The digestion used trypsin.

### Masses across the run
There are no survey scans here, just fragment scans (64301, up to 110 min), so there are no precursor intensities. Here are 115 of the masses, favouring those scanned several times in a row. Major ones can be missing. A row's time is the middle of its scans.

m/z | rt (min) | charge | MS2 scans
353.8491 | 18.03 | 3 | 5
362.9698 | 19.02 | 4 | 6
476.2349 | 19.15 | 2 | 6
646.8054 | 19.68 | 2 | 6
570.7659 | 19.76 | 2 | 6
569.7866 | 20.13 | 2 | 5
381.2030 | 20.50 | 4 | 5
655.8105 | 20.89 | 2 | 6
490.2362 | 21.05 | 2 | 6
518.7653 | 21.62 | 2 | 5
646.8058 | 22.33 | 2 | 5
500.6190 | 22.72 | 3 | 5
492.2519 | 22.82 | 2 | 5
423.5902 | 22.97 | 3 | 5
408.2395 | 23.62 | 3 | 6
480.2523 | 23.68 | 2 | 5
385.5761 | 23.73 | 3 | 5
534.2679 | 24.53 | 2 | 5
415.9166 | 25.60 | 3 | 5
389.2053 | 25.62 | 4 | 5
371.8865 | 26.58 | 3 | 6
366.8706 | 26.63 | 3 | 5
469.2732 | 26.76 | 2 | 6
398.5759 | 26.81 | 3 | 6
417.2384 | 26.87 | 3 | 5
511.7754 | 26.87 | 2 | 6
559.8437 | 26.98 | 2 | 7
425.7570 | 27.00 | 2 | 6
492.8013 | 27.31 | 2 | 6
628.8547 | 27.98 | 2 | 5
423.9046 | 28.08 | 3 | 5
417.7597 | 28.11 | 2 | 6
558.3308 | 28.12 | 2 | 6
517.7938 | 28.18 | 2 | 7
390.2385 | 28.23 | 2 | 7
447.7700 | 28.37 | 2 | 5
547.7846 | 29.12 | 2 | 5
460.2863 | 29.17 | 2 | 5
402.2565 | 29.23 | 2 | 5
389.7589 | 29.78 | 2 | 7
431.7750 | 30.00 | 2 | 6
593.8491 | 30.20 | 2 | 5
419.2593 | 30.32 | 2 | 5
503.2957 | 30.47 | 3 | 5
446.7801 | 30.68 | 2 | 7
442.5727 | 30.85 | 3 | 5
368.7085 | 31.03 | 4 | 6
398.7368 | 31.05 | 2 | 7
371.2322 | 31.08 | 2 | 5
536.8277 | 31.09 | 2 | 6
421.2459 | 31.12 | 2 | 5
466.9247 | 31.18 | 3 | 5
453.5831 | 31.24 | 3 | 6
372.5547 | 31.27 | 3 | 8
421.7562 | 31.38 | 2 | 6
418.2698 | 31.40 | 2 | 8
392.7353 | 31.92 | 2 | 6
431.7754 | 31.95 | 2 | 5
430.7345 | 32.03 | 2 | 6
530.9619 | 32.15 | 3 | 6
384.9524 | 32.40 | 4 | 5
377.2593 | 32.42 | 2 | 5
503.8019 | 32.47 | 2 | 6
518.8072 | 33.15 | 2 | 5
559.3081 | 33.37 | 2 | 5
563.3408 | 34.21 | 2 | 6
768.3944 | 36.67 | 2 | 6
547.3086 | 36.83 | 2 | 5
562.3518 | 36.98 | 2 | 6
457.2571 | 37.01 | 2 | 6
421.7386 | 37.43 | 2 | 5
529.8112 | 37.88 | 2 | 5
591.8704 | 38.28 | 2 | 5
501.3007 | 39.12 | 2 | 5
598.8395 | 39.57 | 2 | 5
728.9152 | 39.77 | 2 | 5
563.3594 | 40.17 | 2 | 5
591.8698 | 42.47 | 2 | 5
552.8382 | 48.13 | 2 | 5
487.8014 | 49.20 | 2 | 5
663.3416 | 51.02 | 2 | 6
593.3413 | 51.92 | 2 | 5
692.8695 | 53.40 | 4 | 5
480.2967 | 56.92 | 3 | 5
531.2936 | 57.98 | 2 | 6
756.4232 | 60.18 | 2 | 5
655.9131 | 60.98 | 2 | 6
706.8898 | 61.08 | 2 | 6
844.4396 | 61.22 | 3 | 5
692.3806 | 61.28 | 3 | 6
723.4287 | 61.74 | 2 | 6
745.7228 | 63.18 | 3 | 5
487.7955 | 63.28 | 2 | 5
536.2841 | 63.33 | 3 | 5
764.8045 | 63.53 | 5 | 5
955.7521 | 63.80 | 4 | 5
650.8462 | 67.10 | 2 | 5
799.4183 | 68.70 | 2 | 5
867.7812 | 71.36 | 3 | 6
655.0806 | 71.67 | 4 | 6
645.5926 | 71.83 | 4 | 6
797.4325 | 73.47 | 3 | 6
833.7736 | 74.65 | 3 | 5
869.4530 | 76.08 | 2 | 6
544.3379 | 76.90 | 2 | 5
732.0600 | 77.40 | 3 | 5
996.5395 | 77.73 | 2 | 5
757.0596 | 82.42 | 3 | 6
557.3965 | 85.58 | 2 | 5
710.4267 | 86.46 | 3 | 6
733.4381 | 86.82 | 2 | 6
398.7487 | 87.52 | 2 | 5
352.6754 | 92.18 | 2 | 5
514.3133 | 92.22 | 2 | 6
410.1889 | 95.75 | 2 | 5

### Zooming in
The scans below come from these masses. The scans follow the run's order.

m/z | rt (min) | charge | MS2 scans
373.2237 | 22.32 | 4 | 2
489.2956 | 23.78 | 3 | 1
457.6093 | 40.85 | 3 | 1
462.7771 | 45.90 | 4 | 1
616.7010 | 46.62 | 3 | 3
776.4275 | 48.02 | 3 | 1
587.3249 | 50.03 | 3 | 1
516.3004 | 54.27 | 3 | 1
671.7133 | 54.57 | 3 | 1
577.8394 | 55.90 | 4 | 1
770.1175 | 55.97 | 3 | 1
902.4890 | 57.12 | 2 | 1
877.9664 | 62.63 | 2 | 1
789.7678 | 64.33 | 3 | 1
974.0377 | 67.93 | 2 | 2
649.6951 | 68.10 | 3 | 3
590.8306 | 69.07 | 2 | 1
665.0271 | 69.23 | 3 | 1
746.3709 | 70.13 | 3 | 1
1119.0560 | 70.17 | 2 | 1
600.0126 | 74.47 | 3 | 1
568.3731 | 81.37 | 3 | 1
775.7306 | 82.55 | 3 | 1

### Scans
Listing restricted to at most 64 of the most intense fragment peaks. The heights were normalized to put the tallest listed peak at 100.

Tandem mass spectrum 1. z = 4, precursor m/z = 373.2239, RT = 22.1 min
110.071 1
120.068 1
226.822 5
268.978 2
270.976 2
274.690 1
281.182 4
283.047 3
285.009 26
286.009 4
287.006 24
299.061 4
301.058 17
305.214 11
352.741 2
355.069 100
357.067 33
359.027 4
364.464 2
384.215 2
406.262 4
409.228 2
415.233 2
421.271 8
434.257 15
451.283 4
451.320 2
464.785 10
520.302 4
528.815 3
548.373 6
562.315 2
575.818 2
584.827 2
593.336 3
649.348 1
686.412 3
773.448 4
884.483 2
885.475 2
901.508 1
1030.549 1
Peptide: (tmtpro)-EQSHRPK(tmtpro)
Assignment confidence: 0.99
Assignments: 451.320 = y1 | 548.373 = y2 | 274.690 = y2++ | 352.741 = y3++ | 421.271 = y4++ | 281.182 = y4+++ | 464.785 = y5++ | 528.815 = y6++ | 434.257 = b1 | 562.315 = b2 | 649.348 = b3 | 520.302 = y6-NH3++ | 406.262 = a1 | 110.071 = imm(H) | 305.214 = whole tag

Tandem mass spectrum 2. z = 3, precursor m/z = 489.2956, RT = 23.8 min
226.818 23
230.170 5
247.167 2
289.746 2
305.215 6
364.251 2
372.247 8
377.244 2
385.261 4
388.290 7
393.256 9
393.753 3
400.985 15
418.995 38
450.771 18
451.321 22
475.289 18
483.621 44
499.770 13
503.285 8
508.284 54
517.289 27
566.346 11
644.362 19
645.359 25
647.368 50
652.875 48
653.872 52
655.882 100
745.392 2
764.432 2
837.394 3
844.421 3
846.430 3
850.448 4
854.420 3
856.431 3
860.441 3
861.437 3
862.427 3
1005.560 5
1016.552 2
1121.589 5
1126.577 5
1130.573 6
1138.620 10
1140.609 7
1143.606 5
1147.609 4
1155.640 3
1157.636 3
Peptide: (tmtpro)-RPARDDK(tmtpro)
Assignment confidence: 0.55
Assignments: 451.321 = y1 | 566.346 = y2 | 1005.560 = y6 | 503.285 = y6++ | 393.256 = b4++ | 450.771 = b5++ | 508.284 = b6++ | 499.770 = b6-NH3++ | 483.621 = prec-NH3+++ | 305.215 = whole tag

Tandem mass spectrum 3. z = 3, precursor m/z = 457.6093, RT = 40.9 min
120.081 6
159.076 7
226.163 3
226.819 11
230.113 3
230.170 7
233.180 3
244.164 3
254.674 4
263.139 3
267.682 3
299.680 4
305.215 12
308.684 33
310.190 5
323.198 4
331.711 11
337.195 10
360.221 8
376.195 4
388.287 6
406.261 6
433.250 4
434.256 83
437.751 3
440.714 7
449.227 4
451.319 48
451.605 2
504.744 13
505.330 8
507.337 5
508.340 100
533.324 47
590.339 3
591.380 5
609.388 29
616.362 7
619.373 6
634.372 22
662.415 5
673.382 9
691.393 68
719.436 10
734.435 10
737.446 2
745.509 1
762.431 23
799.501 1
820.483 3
Peptide: (tmtpro)-EVTGATGK(tmtpro)
Assignment confidence: 0.99
Assignments: 451.319 = y1 | 226.163 = y1++ | 508.340 = y2 | 254.674 = y2++ | 609.388 = y3 | 737.446 = y5 | 434.256 = b1 | 533.324 = b2 | 634.372 = b3 | 691.393 = b4 | 762.431 = b5 | 591.380 = y3-H2O | 662.415 = y4-H2O | 331.711 = y4-H2O++ | 719.436 = y5-H2O | 360.221 = y5-H2O++ | 820.483 = y6-H2O | 616.362 = b3-H2O | 673.382 = b4-H2O | 406.261 = a1 | 505.330 = a2 | 734.435 = a5 | 451.605 = prec-H2O+++ | 159.076 = int. TG | 230.113 = int. TGA | 305.215 = whole tag

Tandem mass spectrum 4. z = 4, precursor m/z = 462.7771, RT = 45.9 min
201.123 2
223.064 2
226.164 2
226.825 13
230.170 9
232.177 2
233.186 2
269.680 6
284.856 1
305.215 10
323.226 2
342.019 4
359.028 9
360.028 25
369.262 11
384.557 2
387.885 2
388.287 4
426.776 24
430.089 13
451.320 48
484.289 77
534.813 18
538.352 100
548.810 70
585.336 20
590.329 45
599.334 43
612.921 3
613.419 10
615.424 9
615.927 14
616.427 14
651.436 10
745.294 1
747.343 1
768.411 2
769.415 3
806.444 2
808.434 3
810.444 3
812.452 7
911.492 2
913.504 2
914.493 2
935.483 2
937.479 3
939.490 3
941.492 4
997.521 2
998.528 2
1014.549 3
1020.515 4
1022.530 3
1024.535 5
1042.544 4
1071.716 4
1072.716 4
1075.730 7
Peptide: (tmtpro)-K(tmtpro)DDETLSK(tmtpro)
Assignment confidence: 0.99
Assignments: 451.320 = y1 | 226.164 = y1++ | 538.352 = y2 | 269.680 = y2++ | 651.436 = y3 | 369.262 = b1++ | 426.776 = b2++ | 484.289 = b3++ | 548.810 = b4++ | 599.334 = b5++ | 590.329 = b5-H2O++ | 201.123 = int. LS | 305.215 = whole tag

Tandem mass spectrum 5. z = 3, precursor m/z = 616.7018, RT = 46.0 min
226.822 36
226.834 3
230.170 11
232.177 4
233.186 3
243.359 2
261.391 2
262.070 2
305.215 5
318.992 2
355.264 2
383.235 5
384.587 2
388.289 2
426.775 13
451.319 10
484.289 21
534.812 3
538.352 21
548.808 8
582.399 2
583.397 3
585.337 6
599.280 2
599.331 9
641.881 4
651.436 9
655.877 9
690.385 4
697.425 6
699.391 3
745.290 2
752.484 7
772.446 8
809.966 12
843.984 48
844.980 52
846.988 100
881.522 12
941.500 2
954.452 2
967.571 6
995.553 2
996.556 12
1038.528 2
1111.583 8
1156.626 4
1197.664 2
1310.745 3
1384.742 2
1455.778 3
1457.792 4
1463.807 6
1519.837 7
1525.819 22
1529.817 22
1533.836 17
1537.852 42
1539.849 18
The same neutral mass as scan 4, at another charge and at about the same time. The peaks in common include that scan's b2++, b3++, b4++, b5++, y1, y2 and y3.
Peptide: (tmtpro)-K(tmtpro)DDETLSK(tmtpro)
Assignment confidence: 0.99
Assignments: 451.319 = y1 | 538.352 = y2 | 651.436 = y3 | 752.484 = y4 | 881.522 = y5 | 996.556 = y6 | 1111.583 = y7 | 426.775 = b2++ | 967.571 = b3 | 484.289 = b3++ | 548.808 = b4++ | 1197.664 = b5 | 599.331 = b5++ | 1310.745 = b6 | 655.877 = b6++ | 699.391 = b7++ | 690.385 = b7-H2O++ | 305.215 = whole tag

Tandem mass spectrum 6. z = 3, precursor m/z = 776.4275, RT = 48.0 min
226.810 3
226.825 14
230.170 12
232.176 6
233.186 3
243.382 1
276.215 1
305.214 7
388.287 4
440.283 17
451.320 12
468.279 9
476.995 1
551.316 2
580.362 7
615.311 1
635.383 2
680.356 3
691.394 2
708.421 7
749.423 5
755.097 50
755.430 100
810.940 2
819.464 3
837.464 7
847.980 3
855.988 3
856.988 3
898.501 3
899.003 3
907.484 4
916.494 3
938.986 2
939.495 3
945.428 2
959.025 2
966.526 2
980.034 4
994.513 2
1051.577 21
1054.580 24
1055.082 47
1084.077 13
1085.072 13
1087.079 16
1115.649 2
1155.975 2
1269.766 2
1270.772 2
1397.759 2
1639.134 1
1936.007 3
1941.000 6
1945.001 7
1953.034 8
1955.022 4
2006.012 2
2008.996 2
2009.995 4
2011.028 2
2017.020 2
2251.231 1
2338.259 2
Peptide: (tmtpro)-YM(ox)ENSLK(tmtpro)EQEK(tmtpro)
Assignment confidence: 0.99
Assignments: 451.320 = y1 | 580.362 = y2 | 708.421 = y3 | 837.464 = y4 | 1269.766 = y5 | 635.383 = y5++ | 856.988 = y9++ | 468.279 = b1 | 615.311 = b2 | 945.428 = b5 | 938.986 = b10++ | 691.394 = y3-NH3 | 847.980 = y9-H2O++ | 551.316 = b2-CH4SO | 680.356 = b3-CH4SO | 994.513 = b6-CH4SO | 440.283 = a1 | 755.097 = prec-CH4SO+++ | 305.214 = whole tag | 755.430 = prec-CH4SO+++ iso1 | 939.495 = b10++ iso1 | 1270.772 = y5 iso1

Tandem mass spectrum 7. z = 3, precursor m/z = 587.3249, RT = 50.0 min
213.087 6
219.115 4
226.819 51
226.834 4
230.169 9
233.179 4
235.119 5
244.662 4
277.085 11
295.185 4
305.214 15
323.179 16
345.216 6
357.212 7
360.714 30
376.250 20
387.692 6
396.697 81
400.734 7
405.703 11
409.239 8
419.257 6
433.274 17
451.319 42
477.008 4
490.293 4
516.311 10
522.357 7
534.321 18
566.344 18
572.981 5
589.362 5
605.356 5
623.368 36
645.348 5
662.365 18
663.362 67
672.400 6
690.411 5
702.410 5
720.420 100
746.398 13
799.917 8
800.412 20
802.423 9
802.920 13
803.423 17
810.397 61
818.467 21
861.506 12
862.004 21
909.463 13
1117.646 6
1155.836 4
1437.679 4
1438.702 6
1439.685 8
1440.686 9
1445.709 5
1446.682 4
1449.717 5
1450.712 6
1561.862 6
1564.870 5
Peptide: no confident match
Seems to contain ions of: (tmtpro)-AGTEM(ox)VMPGDK(tmtpro) (3+, m/z 587.31): 433.274 = b2 | 451.319 = y1 | 534.321 = b3 | 566.344 = y2 | 623.368 = y3 | 663.362 = b4 | 720.420 = y4 | 810.397 = b5 | 909.463 = b6

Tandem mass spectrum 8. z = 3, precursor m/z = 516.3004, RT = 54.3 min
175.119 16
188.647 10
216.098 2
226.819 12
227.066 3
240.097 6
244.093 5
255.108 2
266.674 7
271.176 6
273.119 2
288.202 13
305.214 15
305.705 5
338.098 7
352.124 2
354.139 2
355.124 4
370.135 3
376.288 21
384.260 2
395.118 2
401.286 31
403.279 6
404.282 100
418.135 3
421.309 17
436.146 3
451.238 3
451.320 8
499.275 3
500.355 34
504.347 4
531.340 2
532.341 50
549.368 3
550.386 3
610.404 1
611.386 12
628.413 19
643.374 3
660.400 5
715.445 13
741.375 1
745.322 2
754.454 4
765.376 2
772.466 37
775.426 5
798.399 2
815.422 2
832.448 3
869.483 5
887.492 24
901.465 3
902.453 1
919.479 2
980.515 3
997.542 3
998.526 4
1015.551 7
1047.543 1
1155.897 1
Peptide: (tmtpro)-VQQDGSQVLLR
Assignment confidence: 0.99
Assignments: 175.119 = y1 | 288.202 = y2 | 401.286 = y3 | 500.355 = y4 | 628.413 = y5 | 715.445 = y6 | 772.466 = y7 | 887.492 = y8 | 1015.551 = y9 | 404.282 = b1 | 532.341 = b2 | 660.400 = b3 | 775.426 = b4 | 832.448 = b5 | 919.479 = b6 | 1047.543 = b7 | 271.176 = y2-NH3 | 384.260 = y3-NH3 | 611.386 = y5-NH3 | 754.454 = y7-H2O | 869.483 = y8-H2O | 997.542 = y9-H2O | 998.526 = y9-NH3 | 499.275 = y9-H2O++ | 643.374 = b3-NH3 | 815.422 = b5-NH3 | 901.465 = b6-H2O | 902.453 = b6-NH3 | 376.288 = a1 | 504.347 = a2 | 216.098 = int. SQ | 244.093 = int. QD | 255.108 = int. GSQ-H2O | 273.119 = int. GSQ | 305.214 = whole tag

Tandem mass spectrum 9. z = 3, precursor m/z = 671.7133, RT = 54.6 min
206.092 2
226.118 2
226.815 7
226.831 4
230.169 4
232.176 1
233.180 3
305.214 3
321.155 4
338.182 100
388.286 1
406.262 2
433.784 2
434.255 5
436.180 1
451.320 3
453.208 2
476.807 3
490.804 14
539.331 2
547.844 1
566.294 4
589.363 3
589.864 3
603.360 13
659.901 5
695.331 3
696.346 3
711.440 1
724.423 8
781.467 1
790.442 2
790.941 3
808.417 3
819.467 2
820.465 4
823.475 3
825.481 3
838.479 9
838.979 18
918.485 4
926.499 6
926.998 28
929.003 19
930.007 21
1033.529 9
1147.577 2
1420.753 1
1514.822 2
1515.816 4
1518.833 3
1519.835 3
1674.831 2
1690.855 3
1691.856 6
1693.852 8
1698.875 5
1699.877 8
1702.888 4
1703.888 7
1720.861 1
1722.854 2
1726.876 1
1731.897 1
Peptide: (tmtpro)-EK(tmtpro)NPQIEIDYR
Assignment confidence: 0.99
Assignments: 338.182 = y2 | 453.208 = y3 | 566.294 = y4 | 695.331 = y5 | 808.417 = y6 | 1033.529 = y8 | 1147.577 = y9 | 790.442 = y10++ | 434.255 = b1 | 433.784 = b2++ | 490.804 = b3++ | 539.331 = b4++ | 603.360 = b5++ | 659.901 = b6++ | 724.423 = b7++ | 838.479 = b9++ | 321.155 = y2-NH3 | 436.180 = y3-NH3 | 406.262 = a1 | 226.118 = int. PQ | 305.214 = whole tag | 790.941 = y10++ iso1 | 838.979 = b9++ iso1

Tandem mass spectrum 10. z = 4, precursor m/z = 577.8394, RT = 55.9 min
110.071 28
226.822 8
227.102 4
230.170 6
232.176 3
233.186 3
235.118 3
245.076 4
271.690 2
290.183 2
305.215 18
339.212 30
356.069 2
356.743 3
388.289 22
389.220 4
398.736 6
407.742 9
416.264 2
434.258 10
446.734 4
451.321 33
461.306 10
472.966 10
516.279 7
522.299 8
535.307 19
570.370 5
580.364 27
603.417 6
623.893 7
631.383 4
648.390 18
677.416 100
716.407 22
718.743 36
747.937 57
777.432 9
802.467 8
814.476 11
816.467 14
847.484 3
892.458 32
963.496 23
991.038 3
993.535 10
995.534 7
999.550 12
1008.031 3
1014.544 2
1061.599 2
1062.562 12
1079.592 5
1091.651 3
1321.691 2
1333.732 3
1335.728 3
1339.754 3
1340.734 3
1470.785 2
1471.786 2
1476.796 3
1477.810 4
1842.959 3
Peptide: (tmtpro)-ETLEDAVK(tmtpro)HPEK(tmtpro)
Assignment confidence: 0.99
Assignments: 451.321 = y1 | 580.364 = y2 | 677.416 = y3 | 339.212 = y3++ | 814.476 = y4 | 407.742 = y4++ | 623.893 = y5++ | 416.264 = y5+++ | 472.966 = y7+++ | 434.258 = b1 | 535.307 = b2 | 648.390 = b3 | 777.432 = b4 | 892.458 = b5 | 963.496 = b6 | 1062.562 = b7 | 747.937 = b8++ | 816.467 = b9++ | 398.736 = y4-H2O++ | 227.102 = int. PE | 235.118 = int. HP | 245.076 = int. ED | 570.370 = int. K(tmtpro)H | 603.417 = int. AVK(tmtpro) | 110.071 = imm(H) | 305.215 = whole tag

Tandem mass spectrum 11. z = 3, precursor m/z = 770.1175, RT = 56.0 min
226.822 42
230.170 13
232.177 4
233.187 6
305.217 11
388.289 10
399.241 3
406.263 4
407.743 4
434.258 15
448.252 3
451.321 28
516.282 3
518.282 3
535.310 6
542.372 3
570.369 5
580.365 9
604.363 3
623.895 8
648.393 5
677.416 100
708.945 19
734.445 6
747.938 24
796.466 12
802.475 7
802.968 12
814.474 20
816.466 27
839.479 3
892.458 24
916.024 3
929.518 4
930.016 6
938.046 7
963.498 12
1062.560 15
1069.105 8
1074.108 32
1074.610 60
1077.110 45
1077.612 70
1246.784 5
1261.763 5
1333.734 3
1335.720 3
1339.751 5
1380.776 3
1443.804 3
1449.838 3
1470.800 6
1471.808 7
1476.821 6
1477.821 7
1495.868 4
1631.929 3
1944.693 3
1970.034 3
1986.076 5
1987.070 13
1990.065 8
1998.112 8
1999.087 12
Same neutral mass as scan 10, in a different charge state and at about the same time. Recurring here: scan 10's b8++, b9++, y1, y2, y3, y4, y4++ and y5++.
Peptide: (tmtpro)-ETLEDAVK(tmtpro)HPEK(tmtpro)
Assignment confidence: 0.99
Assignments: 451.321 = y1 | 580.365 = y2 | 677.416 = y3 | 814.474 = y4 | 407.743 = y4++ | 1246.784 = y5 | 623.895 = y5++ | 708.945 = y7++ | 938.046 = y11++ | 434.258 = b1 | 535.310 = b2 | 648.393 = b3 | 892.458 = b5 | 963.498 = b6 | 1062.560 = b7 | 747.938 = b8++ | 1631.929 = b9 | 816.466 = b9++ | 929.518 = b11++ | 796.466 = y4-H2O | 406.263 = a1 | 542.372 = int. K(tmtpro)H-CO | 570.369 = int. K(tmtpro)H | 305.217 = whole tag | 930.016 = b11++ iso1

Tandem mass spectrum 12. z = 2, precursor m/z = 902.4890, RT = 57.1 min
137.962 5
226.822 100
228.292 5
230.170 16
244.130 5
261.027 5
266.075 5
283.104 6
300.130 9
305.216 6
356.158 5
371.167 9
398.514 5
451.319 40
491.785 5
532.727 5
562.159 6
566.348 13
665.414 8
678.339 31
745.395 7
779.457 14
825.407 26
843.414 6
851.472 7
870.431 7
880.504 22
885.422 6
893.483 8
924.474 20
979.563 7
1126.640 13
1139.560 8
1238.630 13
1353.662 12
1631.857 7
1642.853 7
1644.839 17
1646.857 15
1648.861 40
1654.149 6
Peptide: (tmtpro)-GSNDFVTNVDK(tmtpro)
Assignment confidence: 0.99
Assignments: 451.319 = y1 | 566.348 = y2 | 665.414 = y3 | 779.457 = y4 | 880.504 = y5 | 1126.640 = y7 | 678.339 = b4 | 825.407 = b5 | 924.474 = b6 | 1139.560 = b8 | 1238.630 = b9 | 1353.662 = b10 | 893.483 = prec-H2O++ | 305.216 = whole tag

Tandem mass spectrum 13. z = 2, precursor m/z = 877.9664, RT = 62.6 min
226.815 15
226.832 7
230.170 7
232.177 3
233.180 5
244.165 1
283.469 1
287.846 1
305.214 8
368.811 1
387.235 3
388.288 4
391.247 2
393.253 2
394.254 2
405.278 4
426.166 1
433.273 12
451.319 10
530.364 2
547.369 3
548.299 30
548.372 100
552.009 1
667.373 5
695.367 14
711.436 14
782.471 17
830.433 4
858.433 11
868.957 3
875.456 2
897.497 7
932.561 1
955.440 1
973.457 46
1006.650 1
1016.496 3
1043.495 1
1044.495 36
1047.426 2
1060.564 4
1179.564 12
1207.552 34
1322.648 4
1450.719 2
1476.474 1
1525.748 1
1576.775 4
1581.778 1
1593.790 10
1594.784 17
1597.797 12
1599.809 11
Peptide: (tmtpro)-QDFYDAYPK(tmtpro)
Assignment confidence: 0.99
Assignments: 451.319 = y1 | 548.372 = y2 | 711.436 = y3 | 782.471 = y4 | 897.497 = y5 | 1060.564 = y6 | 1322.648 = y8 | 433.273 = b1 | 548.299 = b2 | 695.367 = b3 | 858.433 = b4 | 973.457 = b5 | 1044.495 = b6 | 1207.552 = b7 | 530.364 = y2-H2O | 955.440 = b5-H2O | 405.278 = a1 | 667.373 = a3 | 830.433 = a4 | 1016.496 = a6 | 1179.564 = a7 | 868.957 = prec-H2O++ | 426.166 = int. DFY | 305.214 = whole tag

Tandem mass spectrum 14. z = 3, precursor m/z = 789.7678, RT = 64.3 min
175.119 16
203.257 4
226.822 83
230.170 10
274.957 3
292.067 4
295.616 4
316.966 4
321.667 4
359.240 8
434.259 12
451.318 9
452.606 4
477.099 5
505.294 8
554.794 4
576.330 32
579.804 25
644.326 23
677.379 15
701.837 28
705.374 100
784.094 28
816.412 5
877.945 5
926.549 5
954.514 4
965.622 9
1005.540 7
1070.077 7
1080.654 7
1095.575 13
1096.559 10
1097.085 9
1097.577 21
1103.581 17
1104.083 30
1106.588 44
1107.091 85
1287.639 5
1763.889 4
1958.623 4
Peptide: (tmtpro)-K(tmtpro)LDDEWRQEAEALR
Assignment confidence: 0.90
Assignments: 175.119 = y1 | 359.240 = y3 | 816.412 = y7 | 579.804 = y9++ | 1287.639 = y10 | 644.326 = y10++ | 701.837 = y11++ | 965.622 = b3 | 1080.654 = b4 | 1097.085 = b13++ | 954.514 = y8-H2O | 784.094 = prec-NH3+++ | 1097.577 = b13++ iso1

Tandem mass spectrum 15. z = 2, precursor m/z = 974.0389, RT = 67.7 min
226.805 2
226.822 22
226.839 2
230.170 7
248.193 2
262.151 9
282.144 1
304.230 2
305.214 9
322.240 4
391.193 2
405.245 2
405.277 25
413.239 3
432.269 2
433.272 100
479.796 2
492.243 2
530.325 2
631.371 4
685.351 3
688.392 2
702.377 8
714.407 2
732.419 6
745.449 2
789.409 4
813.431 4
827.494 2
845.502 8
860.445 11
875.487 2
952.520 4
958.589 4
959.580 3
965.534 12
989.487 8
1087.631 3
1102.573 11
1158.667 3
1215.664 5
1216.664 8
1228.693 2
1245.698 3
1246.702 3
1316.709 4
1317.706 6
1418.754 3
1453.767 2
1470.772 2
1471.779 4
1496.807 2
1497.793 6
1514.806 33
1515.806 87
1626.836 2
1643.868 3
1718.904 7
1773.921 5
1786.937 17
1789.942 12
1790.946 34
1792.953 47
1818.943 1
Peptide: (tmtpro)-QPTTIIEASPLTESR
Assignment confidence: 0.99
Assignments: 262.151 = y2 | 391.193 = y3 | 492.243 = y4 | 702.377 = y6 | 789.409 = y7 | 860.445 = y8 | 989.487 = y9 | 1102.573 = y10 | 1215.664 = y11 | 1316.709 = y12 | 1514.806 = y14 | 433.272 = b1 | 530.325 = b2 | 631.371 = b3 | 732.419 = b4 | 845.502 = b5 | 958.589 = b6 | 1087.631 = b7 | 1158.667 = b8 | 1245.698 = b9 | 685.351 = y6-NH3 | 714.407 = b4-H2O | 827.494 = b5-H2O | 405.277 = a1 | 965.534 = prec-NH3++ | 413.239 = int. PTTI | 305.214 = whole tag | 1246.702 = b9 iso1 | 1317.706 = y12 iso1

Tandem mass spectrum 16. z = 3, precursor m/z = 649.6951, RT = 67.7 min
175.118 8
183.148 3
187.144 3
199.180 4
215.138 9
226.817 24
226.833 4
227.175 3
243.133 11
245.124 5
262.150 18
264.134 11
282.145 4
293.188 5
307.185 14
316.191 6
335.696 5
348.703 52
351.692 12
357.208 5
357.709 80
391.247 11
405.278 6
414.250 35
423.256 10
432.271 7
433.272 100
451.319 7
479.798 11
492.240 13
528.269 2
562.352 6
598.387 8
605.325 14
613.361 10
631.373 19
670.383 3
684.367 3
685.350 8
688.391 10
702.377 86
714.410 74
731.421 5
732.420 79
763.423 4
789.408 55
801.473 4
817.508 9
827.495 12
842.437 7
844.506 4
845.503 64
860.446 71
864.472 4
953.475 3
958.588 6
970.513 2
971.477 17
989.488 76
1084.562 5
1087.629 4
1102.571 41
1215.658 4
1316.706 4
Same neutral mass as scan 15, in a different charge state and at about the same time. The peaks in common include scan 15's y4, y6, y7, y8, y9, y10, y11 and y12.
Peptide: (tmtpro)-QPTTIIEASPLTESR
Assignment confidence: 0.99
Assignments: 175.118 = y1 | 262.150 = y2 | 492.240 = y4 | 605.325 = y5 | 702.377 = y6 | 351.692 = y6++ | 789.408 = y7 | 860.446 = y8 | 989.488 = y9 | 1102.571 = y10 | 1215.658 = y11 | 1316.706 = y12 | 433.272 = b1 | 631.373 = b3 | 732.420 = b4 | 845.503 = b5 | 958.588 = b6 | 1087.629 = b7 | 245.124 = y2-NH3 | 684.367 = y6-H2O | 685.350 = y6-NH3 | 842.437 = y8-H2O | 971.477 = y9-H2O | 1084.562 = y10-H2O | 613.361 = b3-H2O | 714.410 = b4-H2O | 827.495 = b5-H2O | 405.278 = a1 | 817.508 = a5 | 187.144 = int. TI-CO | 199.180 = int. II-CO | 215.138 = int. TI | 227.175 = int. II | 243.133 = int. IE | 528.269 = int. PLTES

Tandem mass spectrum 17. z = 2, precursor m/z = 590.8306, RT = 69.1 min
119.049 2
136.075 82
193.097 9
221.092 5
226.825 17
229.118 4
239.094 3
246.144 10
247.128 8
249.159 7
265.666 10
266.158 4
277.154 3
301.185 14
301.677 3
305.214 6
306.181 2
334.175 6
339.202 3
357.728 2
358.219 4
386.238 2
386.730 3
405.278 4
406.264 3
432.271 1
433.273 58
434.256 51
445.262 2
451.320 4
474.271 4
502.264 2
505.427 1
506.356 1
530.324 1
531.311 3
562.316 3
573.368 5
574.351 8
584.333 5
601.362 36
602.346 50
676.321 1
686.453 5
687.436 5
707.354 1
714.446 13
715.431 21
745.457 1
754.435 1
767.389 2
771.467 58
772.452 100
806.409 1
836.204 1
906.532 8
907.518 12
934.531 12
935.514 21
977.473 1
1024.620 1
Peptide: (tmtpro)-QPALGYLN(deam)
Assignment confidence: 0.90
Assignments: 247.128 = y2 | 433.273 = b1 | 530.324 = b2 | 601.362 = b3 | 714.446 = b4 | 771.467 = b5 | 934.531 = b6 | 229.118 = y2-H2O | 584.333 = b3-NH3 | 754.435 = b5-NH3 | 405.278 = a1 | 573.368 = a3 | 686.453 = a4 | 906.532 = a6 | 334.175 = int. LGY | 339.202 = int. PALG | 502.264 = int. PALGY | 136.075 = imm(Y) | 305.214 = whole tag

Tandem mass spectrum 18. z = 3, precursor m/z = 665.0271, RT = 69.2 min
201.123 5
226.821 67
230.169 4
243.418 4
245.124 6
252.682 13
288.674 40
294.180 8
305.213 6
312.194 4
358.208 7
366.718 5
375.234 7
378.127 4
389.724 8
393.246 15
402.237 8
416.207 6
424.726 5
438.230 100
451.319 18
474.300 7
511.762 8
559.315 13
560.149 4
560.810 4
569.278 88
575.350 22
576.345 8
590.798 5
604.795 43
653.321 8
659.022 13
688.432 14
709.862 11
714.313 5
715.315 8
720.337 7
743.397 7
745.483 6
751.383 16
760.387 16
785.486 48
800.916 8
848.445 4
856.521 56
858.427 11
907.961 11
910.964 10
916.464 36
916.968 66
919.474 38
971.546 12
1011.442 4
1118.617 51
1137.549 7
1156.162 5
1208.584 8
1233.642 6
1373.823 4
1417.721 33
Peptide: (tmtpro)-RDPSDFDAPITVLSR
Assignment confidence: 0.99
Assignments: 375.234 = y3 | 474.300 = y4 | 575.350 = y5 | 688.432 = y6 | 785.486 = y7 | 393.246 = y7++ | 856.521 = y8 | 971.546 = y9 | 1118.617 = y10 | 1233.642 = y11 | 1417.721 = y13 | 576.345 = b2 | 288.674 = b2++ | 438.230 = b5++ | 511.762 = b6++ | 1137.549 = b7 | 569.278 = b7++ | 1208.584 = b8 | 604.795 = b8++ | 653.321 = b9++ | 709.862 = b10++ | 760.387 = b11++ | 245.124 = y2-NH3 | 358.208 = y3-NH3 | 559.315 = b2-NH3 | 743.397 = b4-NH3 | 858.427 = b5-NH3 | 751.383 = b11-H2O++ | 800.916 = b12-H2O++ | 659.022 = prec-H2O+++ | 201.123 = int. TV | 378.127 = int. DFD | 305.213 = whole tag

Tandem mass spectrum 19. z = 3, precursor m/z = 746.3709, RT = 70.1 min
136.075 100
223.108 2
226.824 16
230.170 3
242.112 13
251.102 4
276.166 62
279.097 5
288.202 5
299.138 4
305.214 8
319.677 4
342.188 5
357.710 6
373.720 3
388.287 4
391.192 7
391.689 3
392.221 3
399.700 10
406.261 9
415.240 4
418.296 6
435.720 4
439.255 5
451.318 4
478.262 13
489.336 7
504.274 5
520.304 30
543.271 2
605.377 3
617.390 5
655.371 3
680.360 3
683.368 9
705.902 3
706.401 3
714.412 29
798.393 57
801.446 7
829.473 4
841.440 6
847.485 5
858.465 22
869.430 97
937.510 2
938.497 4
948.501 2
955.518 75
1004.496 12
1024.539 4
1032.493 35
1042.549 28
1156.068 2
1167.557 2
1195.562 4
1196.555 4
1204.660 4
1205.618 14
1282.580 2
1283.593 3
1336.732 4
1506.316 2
Peptide: (tmtpro)-TNYDAYYSPGSPLLDTR
Assignment confidence: 0.99
Assignments: 276.166 = y2 | 391.192 = y3 | 504.274 = y4 | 714.412 = y6 | 357.710 = y6++ | 801.446 = y7 | 858.465 = y8 | 955.518 = y9 | 478.262 = y9++ | 1042.549 = y10 | 1205.618 = y11 | 406.261 = b1 | 520.304 = b2 | 683.368 = b3 | 798.393 = b4 | 869.430 = b5 | 1032.493 = b6 | 1195.562 = b7 | 1282.580 = b8 | 392.221 = y7-H2O++ | 841.440 = y8-NH3 | 937.510 = y9-H2O | 938.497 = y9-NH3 | 1024.539 = y10-H2O | 655.371 = a3 | 1004.496 = a6 | 1167.557 = a7 | 223.108 = int. YS-CO | 242.112 = int. SPG | 251.102 = int. YS | 279.097 = int. YD | 439.255 = int. PLLD | 136.075 = imm(Y) | 305.214 = whole tag | 1283.593 = b8 iso1

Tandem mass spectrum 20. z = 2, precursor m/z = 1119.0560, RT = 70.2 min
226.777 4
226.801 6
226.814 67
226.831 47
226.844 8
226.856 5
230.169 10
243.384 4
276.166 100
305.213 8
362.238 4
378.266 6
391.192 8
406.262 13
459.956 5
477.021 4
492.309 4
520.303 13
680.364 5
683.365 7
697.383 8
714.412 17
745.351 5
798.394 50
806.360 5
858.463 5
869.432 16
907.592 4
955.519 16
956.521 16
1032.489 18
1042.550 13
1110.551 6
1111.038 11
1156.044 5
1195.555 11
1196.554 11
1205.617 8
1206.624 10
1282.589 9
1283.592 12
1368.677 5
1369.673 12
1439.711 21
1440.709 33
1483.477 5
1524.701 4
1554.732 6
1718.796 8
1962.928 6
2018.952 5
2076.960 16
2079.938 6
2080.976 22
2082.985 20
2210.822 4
Same neutral mass as scan 19, at another charge and at about the same time. Shared peaks include that scan's b8, y2, y3, y6, y8, y9, y10 and y11.
Peptide: (tmtpro)-TNYDAYYSPGSPLLDTR
Assignment confidence: 0.99
Assignments: 276.166 = y2 | 391.192 = y3 | 714.412 = y6 | 858.463 = y8 | 955.519 = y9 | 1042.550 = y10 | 1205.617 = y11 | 1368.677 = y12 | 1439.711 = y13 | 1554.732 = y14 | 406.262 = b1 | 520.303 = b2 | 683.365 = b3 | 798.394 = b4 | 869.432 = b5 | 1032.489 = b6 | 1195.555 = b7 | 1282.589 = b8 | 697.383 = y6-NH3 | 378.266 = a1 | 492.309 = a2 | 1110.551 = prec-NH3++ | 305.213 = whole tag | 956.521 = y9 iso1 | 1196.554 = b7 iso1 | 1206.624 = y11 iso1 | 1283.592 = b8 iso1 | 1440.709 = y13 iso1

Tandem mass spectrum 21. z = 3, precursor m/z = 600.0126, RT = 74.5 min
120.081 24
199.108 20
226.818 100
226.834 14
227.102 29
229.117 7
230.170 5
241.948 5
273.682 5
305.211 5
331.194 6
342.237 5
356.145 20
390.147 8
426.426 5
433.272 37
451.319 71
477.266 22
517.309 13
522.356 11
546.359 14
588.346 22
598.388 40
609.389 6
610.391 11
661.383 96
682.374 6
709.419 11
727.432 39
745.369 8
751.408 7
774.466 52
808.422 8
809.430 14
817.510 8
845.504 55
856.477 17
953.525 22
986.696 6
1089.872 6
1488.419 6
Peptide: (tmtpro)-QIDLAPEEFK(tmtpro)
Assignment confidence: 0.99
Assignments: 451.319 = y1 | 598.388 = y2 | 727.432 = y3 | 856.477 = y4 | 953.525 = y5 | 477.266 = y5++ | 433.272 = b1 | 546.359 = b2 | 661.383 = b3 | 774.466 = b4 | 845.504 = b5 | 709.419 = y3-H2O | 817.510 = a5 | 199.108 = int. PE-CO | 227.102 = int. PE | 229.117 = int. ID | 356.145 = int. PEE | 120.081 = imm(F)

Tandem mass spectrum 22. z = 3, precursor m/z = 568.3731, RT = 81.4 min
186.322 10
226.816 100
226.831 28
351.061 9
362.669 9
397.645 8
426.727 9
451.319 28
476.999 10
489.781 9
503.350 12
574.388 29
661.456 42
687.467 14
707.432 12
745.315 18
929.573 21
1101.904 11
Peptide: (tmtpro)-VVALNAGIPLK(tmtpro)
Assignment confidence: 0.99
Assignments: 451.319 = y1 | 661.456 = y3 | 503.350 = b2 | 574.388 = b3 | 687.467 = b4 | 929.573 = b7

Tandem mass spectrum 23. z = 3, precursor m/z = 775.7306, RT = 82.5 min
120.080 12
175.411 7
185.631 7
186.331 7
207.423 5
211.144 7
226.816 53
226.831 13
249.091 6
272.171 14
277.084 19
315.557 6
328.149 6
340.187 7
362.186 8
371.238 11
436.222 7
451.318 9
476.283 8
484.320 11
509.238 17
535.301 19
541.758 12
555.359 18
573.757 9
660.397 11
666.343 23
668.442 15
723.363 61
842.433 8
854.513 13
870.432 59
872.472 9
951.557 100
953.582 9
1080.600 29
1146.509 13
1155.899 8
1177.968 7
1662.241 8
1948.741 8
Peptide: (tmtpro)-TEMGFM(ox)EVEPGEIALVPR
Assignment confidence: 0.99
Assignments: 272.171 = y2 | 371.238 = y3 | 484.320 = y4 | 555.359 = y5 | 668.442 = y6 | 854.513 = y8 | 951.557 = y9 | 476.283 = y9++ | 1080.600 = y10 | 535.301 = b2 | 666.343 = b3 | 723.363 = b4 | 870.432 = b5 | 1146.509 = b7 | 842.433 = a5 | 249.091 = int. M(ox)E-CO | 277.084 = int. M(ox)E | 120.080 = imm(F)

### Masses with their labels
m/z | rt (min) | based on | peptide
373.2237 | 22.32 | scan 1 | (tmtpro)-EQSHRPK(tmtpro)
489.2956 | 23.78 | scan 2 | (tmtpro)-RPARDDK(tmtpro) (uncertain)
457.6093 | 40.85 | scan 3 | (tmtpro)-EVTGATGK(tmtpro)
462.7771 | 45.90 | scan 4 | (tmtpro)-K(tmtpro)DDETLSK(tmtpro)
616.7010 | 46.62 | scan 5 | (tmtpro)-K(tmtpro)DDETLSK(tmtpro)
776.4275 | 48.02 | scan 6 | (tmtpro)-YM(ox)ENSLK(tmtpro)EQEK(tmtpro)
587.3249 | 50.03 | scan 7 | unassigned
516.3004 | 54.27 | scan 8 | (tmtpro)-VQQDGSQVLLR
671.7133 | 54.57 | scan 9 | (tmtpro)-EK(tmtpro)NPQIEIDYR
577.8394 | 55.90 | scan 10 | (tmtpro)-ETLEDAVK(tmtpro)HPEK(tmtpro)
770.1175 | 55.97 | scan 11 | (tmtpro)-ETLEDAVK(tmtpro)HPEK(tmtpro)
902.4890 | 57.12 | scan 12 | (tmtpro)-GSNDFVTNVDK(tmtpro)
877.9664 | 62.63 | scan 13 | (tmtpro)-QDFYDAYPK(tmtpro)
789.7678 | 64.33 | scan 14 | (tmtpro)-K(tmtpro)LDDEWRQEAEALR
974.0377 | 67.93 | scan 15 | (tmtpro)-QPTTIIEASPLTESR
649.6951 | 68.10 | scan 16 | (tmtpro)-QPTTIIEASPLTESR
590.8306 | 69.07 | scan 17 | (tmtpro)-QPALGYLN(deam)
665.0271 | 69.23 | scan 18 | (tmtpro)-RDPSDFDAPITVLSR
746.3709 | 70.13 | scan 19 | (tmtpro)-TNYDAYYSPGSPLLDTR
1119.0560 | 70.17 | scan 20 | (tmtpro)-TNYDAYYSPGSPLLDTR
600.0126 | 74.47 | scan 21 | (tmtpro)-QIDLAPEEFK(tmtpro)
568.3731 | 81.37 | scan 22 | (tmtpro)-VVALNAGIPLK(tmtpro)
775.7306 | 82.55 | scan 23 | (tmtpro)-TEMGFM(ox)EVEPGEIALVPR